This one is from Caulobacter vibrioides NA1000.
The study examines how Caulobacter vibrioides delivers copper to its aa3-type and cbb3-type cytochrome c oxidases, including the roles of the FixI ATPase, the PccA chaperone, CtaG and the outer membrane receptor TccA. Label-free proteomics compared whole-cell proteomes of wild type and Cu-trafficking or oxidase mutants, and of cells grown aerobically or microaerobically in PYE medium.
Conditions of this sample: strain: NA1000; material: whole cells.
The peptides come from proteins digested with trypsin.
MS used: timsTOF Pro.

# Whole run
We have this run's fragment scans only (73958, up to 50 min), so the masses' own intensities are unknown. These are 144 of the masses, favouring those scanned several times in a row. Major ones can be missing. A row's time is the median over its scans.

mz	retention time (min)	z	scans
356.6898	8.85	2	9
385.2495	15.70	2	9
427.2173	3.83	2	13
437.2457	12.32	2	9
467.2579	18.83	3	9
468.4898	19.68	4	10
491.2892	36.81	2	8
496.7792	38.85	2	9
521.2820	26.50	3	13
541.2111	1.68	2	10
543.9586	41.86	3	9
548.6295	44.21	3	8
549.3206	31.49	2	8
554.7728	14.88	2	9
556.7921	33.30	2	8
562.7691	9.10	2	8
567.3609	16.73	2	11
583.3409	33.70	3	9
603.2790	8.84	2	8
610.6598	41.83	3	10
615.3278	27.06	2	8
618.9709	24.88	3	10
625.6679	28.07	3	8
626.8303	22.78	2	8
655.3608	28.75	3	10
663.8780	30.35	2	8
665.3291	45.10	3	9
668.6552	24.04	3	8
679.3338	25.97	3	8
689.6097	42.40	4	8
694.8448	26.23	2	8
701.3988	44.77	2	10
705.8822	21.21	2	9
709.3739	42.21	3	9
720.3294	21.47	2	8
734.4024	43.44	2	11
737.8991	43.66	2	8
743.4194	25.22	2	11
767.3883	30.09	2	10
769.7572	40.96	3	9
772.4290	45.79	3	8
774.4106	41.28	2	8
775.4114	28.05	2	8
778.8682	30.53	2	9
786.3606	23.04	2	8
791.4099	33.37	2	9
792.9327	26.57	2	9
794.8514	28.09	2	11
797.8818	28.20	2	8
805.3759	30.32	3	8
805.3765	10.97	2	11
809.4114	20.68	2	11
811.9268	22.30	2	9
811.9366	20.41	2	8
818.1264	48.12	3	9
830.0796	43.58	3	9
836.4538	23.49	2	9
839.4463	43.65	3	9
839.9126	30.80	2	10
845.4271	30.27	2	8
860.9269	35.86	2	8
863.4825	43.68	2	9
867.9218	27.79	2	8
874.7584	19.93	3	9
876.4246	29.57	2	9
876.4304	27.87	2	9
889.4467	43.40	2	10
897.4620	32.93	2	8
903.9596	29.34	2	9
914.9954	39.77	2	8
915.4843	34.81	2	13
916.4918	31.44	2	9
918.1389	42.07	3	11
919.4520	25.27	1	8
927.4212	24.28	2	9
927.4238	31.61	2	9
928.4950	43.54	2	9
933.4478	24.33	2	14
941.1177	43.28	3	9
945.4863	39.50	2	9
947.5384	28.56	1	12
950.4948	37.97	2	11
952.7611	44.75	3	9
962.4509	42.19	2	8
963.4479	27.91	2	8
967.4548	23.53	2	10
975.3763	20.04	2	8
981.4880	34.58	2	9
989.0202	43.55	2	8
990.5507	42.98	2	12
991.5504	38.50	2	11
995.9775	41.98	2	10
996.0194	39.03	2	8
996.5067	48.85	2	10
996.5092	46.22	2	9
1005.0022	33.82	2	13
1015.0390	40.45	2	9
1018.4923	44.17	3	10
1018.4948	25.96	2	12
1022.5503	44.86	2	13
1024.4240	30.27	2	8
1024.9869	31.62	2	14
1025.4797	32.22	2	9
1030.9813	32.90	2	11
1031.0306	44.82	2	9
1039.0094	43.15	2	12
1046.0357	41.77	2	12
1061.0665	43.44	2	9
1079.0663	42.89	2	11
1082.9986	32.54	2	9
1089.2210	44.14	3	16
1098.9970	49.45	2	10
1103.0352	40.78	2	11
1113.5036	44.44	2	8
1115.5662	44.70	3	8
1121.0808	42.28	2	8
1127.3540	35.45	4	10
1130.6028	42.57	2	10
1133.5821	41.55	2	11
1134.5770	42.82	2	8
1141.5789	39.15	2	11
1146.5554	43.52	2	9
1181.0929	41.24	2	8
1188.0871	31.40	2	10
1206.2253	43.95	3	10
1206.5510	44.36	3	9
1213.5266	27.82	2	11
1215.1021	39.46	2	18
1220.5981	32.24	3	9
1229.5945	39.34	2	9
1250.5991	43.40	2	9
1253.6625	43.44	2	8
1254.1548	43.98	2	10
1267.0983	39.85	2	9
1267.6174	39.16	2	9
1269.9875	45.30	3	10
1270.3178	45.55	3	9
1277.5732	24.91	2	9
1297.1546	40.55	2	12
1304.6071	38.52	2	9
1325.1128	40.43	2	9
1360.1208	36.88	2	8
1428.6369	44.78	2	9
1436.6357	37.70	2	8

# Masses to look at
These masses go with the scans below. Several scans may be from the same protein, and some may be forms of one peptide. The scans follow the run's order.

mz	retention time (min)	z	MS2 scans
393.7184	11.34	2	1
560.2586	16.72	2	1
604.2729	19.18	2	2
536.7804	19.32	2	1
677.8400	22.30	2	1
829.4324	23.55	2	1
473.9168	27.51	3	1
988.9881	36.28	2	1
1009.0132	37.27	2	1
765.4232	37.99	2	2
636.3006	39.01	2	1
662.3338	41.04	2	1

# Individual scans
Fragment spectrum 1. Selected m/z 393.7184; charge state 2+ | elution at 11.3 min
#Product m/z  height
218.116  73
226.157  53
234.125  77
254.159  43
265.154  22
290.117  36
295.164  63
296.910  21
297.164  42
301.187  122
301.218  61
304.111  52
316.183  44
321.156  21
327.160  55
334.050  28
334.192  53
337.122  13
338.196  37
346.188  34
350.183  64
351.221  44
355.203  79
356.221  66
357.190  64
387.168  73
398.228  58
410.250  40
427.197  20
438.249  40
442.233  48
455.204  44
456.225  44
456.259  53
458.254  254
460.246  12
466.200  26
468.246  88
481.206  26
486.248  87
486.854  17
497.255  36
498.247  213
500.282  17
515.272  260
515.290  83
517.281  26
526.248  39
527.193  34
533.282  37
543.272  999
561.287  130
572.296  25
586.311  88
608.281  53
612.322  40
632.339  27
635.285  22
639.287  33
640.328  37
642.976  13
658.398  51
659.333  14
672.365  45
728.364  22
Proposed peptide: RPTMGPK
Assignment confidence: 0.90
Fragment matches: {"y2-H2O": 226.157, "b2": 254.159, "int(TMG)": 290.117, "y3": 301.187, "b3": 355.203, "int(PTMG)": 387.168, "a4": 458.254, "b4-H2O": 468.246, "b4": 486.248, "y5-H2O": 515.272, "b5-NH3": 526.248, "y5": 533.282, "b5": 543.272, "y6-H2O": 612.322, "b6": 640.328}

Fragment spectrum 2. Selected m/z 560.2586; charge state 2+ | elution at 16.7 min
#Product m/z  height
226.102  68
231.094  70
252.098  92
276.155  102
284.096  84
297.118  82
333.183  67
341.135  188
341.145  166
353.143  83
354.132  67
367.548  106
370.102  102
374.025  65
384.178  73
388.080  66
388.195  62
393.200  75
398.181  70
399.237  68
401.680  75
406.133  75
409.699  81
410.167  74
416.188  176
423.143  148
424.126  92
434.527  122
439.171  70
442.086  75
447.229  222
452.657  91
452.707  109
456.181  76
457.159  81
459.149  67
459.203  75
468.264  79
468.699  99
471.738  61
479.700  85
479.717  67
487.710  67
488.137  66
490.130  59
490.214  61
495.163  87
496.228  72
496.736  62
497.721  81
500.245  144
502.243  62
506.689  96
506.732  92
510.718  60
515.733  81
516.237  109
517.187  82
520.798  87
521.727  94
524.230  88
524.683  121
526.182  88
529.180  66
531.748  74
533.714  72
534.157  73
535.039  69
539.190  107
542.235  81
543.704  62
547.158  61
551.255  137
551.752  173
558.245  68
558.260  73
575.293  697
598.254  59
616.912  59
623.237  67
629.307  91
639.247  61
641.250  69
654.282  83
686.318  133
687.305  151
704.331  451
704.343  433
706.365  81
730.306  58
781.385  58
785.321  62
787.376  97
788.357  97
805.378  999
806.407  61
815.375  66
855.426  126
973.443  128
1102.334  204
Proposed peptide: GAWTEQGGSAR
Assignment confidence: 0.90
Fragment matches: {"y3": 333.183, "a4": 388.195, "b4-H2O": 398.181, "b4": 416.188, "y5": 447.229, "y9-NH3^2": 487.710, "y9^2": 496.228, "y10^2": 531.748, "precursor-H2O^2": 551.255, "precursor-NH3^2": 551.752, "y6-NH3": 558.260, "y6": 575.293, "y7-H2O": 686.318, "y7-NH3": 687.305, "y7": 704.331, "b7": 730.306, "y8-H2O": 787.376, "y8-NH3": 788.357, "y8": 805.378, "y9-H2O": 973.443}

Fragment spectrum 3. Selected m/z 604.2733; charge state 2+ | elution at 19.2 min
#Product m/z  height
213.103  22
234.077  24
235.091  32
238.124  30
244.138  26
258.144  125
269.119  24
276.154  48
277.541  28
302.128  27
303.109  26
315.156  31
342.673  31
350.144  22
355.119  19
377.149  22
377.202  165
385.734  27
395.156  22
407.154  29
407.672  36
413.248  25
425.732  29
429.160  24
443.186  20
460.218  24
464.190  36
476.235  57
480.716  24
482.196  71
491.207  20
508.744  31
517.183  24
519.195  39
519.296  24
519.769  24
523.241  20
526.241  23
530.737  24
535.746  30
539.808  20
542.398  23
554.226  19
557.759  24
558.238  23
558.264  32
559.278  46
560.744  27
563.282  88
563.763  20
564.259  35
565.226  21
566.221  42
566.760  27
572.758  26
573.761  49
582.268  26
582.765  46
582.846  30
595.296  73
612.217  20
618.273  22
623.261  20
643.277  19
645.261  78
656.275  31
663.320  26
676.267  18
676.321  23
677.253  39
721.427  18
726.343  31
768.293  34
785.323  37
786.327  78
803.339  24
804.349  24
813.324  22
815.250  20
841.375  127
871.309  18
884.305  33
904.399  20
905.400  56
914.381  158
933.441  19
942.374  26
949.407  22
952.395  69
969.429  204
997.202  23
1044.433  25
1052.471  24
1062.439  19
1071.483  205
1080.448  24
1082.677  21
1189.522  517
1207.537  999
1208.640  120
Proposed peptide: HTQDYWTEK
Assignment confidence: 0.99
Fragment matches: {"y2-H2O": 258.144, "y2": 276.154, "b3-NH3": 350.144, "y3": 377.202, "int(QDY)": 407.154, "b4-H2O": 464.190, "b4": 482.196, "y8^2": 535.746, "y4": 563.282, "int(DYWT)": 566.221, "b5": 645.261, "y5": 726.343, "b6-H2O": 813.324, "y6": 841.375, "b7-H2O": 914.381, "y7-NH3": 952.395, "y7": 969.429, "y8-H2O": 1052.471, "precursor": 1207.537}

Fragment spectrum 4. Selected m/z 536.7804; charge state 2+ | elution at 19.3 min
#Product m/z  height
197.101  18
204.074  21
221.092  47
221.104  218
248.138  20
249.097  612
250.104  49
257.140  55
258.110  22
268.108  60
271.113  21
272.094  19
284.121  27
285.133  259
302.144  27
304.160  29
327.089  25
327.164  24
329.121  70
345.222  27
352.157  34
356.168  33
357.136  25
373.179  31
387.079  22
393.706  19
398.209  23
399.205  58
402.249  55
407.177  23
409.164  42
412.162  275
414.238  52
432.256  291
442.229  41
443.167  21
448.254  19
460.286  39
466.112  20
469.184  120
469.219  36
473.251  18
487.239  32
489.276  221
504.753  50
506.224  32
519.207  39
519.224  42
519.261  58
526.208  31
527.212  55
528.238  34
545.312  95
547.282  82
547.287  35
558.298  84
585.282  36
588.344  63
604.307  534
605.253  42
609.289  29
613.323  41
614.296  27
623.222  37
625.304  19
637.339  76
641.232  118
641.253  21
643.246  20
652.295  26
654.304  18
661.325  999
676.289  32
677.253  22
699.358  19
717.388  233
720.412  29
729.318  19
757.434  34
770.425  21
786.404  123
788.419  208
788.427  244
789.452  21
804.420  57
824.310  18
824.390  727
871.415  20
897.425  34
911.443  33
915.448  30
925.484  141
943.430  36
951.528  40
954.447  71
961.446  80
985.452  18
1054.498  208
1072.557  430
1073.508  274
Proposed peptide: FHAEQITAR
Assignment confidence: 0.90
Fragment matches: {"a2": 257.140, "b2": 285.133, "b3": 356.168, "y4": 460.286, "y5": 588.344, "y6": 717.388, "y7-H2O": 770.425, "y7": 788.427, "y8": 925.484}

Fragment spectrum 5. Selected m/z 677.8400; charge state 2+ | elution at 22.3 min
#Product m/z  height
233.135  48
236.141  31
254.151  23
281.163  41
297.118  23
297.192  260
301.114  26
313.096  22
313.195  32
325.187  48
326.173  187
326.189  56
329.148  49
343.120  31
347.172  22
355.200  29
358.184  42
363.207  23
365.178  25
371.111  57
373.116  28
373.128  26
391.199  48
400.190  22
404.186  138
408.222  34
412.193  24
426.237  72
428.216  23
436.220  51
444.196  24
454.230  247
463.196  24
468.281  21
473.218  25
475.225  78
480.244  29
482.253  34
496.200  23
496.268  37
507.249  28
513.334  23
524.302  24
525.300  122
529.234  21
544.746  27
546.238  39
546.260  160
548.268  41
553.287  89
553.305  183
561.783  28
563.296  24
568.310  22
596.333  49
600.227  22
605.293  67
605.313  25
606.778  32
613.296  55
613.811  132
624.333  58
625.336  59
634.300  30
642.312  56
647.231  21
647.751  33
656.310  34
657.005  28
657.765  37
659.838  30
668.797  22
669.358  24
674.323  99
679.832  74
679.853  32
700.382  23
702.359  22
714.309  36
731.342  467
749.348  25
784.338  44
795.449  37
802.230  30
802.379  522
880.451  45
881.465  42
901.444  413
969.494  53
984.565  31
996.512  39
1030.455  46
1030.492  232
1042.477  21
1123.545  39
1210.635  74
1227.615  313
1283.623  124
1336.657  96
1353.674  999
Proposed peptide: AGPVEVAGQAAGDGR
Assignment confidence: 0.99
Fragment matches: {"int(GPV)": 254.151, "a4": 297.192, "int(AGDG)": 301.114, "b4": 325.187, "int(PVE)": 326.173, "y7-NH3^2": 329.148, "y3": 347.172, "y4": 404.186, "a5": 426.237, "b5-H2O": 436.220, "b5": 454.230, "y5": 475.225, "a6": 525.300, "y6-NH3": 529.234, "y6": 546.260, "b6": 553.305, "y13-NH3^2": 605.293, "y13^2": 613.811, "b7": 624.333, "y14^2": 642.312, "y7-H2O": 656.310, "y7": 674.323, "y8-NH3": 714.309, "y8": 731.342, "y9": 802.379, "b10": 880.451, "y10": 901.444, "y11": 1030.492, "b13": 1123.545, "y14": 1283.623}

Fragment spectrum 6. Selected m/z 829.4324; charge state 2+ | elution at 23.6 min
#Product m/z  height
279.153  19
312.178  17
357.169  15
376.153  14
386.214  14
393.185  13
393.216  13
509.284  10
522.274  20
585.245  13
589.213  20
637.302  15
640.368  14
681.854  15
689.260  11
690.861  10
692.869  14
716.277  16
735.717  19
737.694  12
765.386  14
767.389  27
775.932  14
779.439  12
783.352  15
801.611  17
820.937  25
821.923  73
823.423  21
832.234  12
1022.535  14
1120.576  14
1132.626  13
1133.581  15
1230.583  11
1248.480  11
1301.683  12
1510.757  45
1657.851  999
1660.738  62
Proposed peptide: QVEVALRPEDKDMK
Assignment confidence: 0.90
Fragment matches: {"y3-NH3": 376.153, "y3": 393.185, "b6": 640.368, "b12-H2O^2": 681.854, "b12^2": 690.861, "b7-NH3": 779.439, "b10-NH3": 1120.576, "y11": 1301.683, "precursor": 1657.851}

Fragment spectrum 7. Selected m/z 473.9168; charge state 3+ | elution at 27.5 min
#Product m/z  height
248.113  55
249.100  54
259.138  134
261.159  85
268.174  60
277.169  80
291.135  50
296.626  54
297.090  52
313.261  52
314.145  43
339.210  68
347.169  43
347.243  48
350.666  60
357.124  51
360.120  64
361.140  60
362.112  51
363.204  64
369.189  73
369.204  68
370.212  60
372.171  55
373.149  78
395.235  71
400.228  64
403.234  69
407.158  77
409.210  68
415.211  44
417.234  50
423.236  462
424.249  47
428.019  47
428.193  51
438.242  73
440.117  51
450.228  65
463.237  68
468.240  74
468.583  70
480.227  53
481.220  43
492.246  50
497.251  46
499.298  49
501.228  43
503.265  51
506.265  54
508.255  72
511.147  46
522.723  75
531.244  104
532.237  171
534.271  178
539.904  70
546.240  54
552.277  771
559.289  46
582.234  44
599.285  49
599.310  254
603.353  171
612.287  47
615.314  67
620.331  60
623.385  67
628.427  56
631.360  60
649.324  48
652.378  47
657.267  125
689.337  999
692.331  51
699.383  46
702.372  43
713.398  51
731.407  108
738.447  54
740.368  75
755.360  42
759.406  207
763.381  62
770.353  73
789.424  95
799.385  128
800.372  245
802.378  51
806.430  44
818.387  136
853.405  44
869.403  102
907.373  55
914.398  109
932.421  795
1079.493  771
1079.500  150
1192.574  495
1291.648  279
Proposed peptide: KVLFDQHEFTR
Assignment confidence: 0.99
Fragment matches: {"y2-NH3": 259.138, "int(LF)": 261.159, "a3": 313.261, "y3": 423.236, "precursor-NH3^3": 468.240, "y8-H2O^2": 531.244, "y4-H2O": 534.271, "y4": 552.277, "b5": 603.353, "y5": 689.337, "b6-H2O": 713.398, "b6": 731.407, "y6-H2O": 799.385, "y6-NH3": 800.372, "y7": 932.421, "y8": 1079.493, "y9": 1192.574, "y10": 1291.648}

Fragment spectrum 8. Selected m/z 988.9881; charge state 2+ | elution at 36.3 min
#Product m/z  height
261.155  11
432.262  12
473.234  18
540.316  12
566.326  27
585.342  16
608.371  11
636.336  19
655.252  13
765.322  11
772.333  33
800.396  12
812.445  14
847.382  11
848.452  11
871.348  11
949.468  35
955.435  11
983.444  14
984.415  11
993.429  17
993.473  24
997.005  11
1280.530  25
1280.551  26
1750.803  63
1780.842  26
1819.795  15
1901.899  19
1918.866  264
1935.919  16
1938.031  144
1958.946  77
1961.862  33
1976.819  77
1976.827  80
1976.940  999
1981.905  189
Proposed peptide: LIGQATLDGGGFDDGQSGLR
Assignment confidence: 0.90
Fragment matches: {"y4": 432.262, "b6-H2O": 566.326, "b8": 812.445, "y8": 847.382, "y13": 1280.551, "y18": 1750.803}

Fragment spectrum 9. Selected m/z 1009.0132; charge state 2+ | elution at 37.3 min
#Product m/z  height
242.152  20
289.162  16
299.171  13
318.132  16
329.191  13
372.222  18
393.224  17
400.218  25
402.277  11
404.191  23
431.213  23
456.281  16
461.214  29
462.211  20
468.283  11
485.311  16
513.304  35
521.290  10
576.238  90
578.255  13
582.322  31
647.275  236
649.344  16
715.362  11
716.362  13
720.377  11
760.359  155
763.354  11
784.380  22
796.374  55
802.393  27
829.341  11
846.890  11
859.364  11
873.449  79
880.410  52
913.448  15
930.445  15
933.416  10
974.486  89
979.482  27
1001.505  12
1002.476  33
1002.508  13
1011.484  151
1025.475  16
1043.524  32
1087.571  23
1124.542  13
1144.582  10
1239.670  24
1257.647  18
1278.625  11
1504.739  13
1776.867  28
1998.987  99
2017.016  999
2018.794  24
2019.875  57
Proposed peptide: IQGTLSDSQLTIIADGDNR
Assignment confidence: 0.99
Fragment matches: {"b2": 242.152, "y2": 289.162, "b3": 299.171, "a4": 372.222, "b4": 400.218, "y3": 404.191, "int(QLTI)": 456.281, "y4": 461.214, "a5": 485.311, "b5": 513.304, "y5": 576.238, "b6-H2O": 582.322, "y6": 647.275, "b7": 715.362, "y7": 760.359, "b8-H2O": 784.380, "b8": 802.393, "y8": 873.449, "b9": 930.445, "y9": 974.486, "b10": 1043.524, "y10": 1087.571, "b11": 1144.582, "b12-H2O": 1239.670, "b12": 1257.647, "y14": 1504.739, "precursor": 2017.016}

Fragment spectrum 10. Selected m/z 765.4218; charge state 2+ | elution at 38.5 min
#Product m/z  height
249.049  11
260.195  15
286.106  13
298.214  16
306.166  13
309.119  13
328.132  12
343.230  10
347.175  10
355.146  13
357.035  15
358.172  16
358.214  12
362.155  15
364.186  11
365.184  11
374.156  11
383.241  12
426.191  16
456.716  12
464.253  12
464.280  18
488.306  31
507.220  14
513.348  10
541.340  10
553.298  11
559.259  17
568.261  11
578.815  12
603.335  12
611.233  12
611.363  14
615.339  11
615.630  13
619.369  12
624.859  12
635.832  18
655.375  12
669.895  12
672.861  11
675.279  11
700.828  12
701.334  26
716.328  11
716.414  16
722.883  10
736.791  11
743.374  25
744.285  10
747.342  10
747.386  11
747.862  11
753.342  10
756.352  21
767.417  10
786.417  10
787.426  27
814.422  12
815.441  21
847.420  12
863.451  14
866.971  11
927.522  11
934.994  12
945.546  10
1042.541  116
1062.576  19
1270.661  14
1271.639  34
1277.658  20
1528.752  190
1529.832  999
Proposed peptide: RPTTGGMILDLDLK
Assignment confidence: 0.90
Fragment matches: {"y2": 260.195, "b9^2": 464.253, "y4": 488.306, "y5": 603.335, "b12^2": 635.832, "b7": 701.334, "y6": 716.414, "b8": 814.422, "b9": 927.522, "b10": 1042.541, "b12": 1270.661, "precursor": 1529.832}

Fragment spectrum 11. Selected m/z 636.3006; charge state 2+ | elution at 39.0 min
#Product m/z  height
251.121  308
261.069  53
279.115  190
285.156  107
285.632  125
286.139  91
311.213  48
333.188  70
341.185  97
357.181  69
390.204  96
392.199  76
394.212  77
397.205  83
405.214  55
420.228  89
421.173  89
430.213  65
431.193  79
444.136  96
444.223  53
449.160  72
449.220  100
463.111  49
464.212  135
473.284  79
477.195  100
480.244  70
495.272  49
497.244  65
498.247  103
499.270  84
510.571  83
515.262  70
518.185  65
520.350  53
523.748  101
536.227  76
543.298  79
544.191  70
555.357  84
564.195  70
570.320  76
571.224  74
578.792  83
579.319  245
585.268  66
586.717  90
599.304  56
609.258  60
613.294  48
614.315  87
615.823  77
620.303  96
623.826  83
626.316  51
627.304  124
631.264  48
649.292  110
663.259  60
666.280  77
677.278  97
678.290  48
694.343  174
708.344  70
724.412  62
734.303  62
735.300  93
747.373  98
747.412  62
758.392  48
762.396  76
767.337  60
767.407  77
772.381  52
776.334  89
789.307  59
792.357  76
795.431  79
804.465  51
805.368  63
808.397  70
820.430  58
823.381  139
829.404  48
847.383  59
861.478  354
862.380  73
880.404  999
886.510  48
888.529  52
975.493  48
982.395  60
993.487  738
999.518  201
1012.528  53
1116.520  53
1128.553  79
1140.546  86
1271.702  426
Proposed peptide: MFLGEDFDVAK
Assignment confidence: 0.99
Fragment matches: {"a2": 251.121, "b2": 279.115, "int(DVA)": 286.139, "b3": 392.199, "b4": 449.220, "int(DFDV)": 477.195, "y9^2": 497.244, "y5": 579.319, "precursor-H2O^2": 627.304, "y6": 694.343, "y7-H2O": 805.368, "y7": 823.381, "y8": 880.404, "y9": 993.487, "y10": 1140.546}

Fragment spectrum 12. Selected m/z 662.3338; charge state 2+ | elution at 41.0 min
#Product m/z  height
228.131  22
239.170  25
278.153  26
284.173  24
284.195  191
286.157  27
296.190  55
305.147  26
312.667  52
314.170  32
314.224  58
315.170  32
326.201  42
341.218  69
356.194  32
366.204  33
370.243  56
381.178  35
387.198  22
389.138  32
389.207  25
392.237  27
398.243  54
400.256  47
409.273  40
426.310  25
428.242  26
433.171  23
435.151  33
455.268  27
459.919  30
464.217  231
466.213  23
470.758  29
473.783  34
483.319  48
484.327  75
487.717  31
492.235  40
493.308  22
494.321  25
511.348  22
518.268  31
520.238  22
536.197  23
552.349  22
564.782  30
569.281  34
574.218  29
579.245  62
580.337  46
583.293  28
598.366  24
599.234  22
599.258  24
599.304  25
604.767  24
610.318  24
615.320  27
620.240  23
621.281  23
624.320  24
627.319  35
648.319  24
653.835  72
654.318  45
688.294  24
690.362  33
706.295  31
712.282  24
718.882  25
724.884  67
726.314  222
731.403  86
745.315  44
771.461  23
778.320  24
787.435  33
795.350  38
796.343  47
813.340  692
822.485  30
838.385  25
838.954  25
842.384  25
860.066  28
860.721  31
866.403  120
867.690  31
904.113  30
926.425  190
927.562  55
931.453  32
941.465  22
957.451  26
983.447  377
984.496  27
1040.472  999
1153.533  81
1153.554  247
Proposed peptide: GLLGGLSFDGEMK
Assignment confidence: 0.99
Fragment matches: {"y2": 278.153, "b3": 284.195, "b4": 341.218, "a5": 370.243, "b5": 398.243, "y4": 464.217, "y9^2": 492.235, "b6-H2O": 493.308, "y5": 579.245, "b7-H2O": 580.337, "y6": 726.314, "y7": 813.340, "y8": 926.425, "y9": 983.447, "y10": 1040.472, "y11": 1153.554}

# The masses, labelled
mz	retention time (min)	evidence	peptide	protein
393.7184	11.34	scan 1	RPTMGPK	Translocation and assembly module TamB C-terminal domain-containing protein (A0A0H3C8I6)
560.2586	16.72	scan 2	GAWTEQGGSAR	Translocation and assembly module TamB C-terminal domain-containing protein (A0A0H3C8I6)
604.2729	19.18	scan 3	HTQDYWTEK	Cyclohexanone monooxygenase (A0A0H3C9A6)
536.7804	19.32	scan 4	FHAEQITAR	Translocation and assembly module TamB C-terminal domain-containing protein (A0A0H3C8I6)
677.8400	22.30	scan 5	AGPVEVAGQAAGDGR	Translocation and assembly module TamB C-terminal domain-containing protein (A0A0H3C8I6)
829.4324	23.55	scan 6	QVEVALRPEDKDMK	Cyclohexanone monooxygenase (A0A0H3C9A6)
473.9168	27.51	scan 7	KVLFDQHEFTR	Cyclohexanone monooxygenase (A0A0H3C9A6)
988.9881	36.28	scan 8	LIGQATLDGGGFDDGQSGLR	Translocation and assembly module TamB C-terminal domain-containing protein (A0A0H3C8I6)
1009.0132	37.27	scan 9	IQGTLSDSQLTIIADGDNR	Translocation and assembly module TamB C-terminal domain-containing protein (A0A0H3C8I6)
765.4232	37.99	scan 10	RPTTGGMILDLDLK	Translocation and assembly module TamB C-terminal domain-containing protein (A0A0H3C8I6)
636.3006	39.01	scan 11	MFLGEDFDVAK	Cyclohexanone monooxygenase (A0A0H3C9A6)
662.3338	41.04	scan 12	GLLGGLSFDGEMK	Translocation and assembly module TamB C-terminal domain-containing protein (A0A0H3C8I6)

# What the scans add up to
- Scans 1, 2, 4, 5, 8, 9, 10 and 12: 8 peptides of Translocation and assembly module TamB C-terminal domain-containing protein (CCNA_01676, A0A0H3C8I6). These scans cover residues 106-114, 121-127, 258-268, 463-475, 583-597, 904-922, 995-1014 and 1137-1150 of its 1373 residues.
- Scans 3, 6, 7 and 11: 4 peptides of Cyclohexanone monooxygenase (CCNA_01410, A0A0H3C9A6). These scans cover residues 254-264, 283-293, 429-442 and 475-483 of its 499 residues.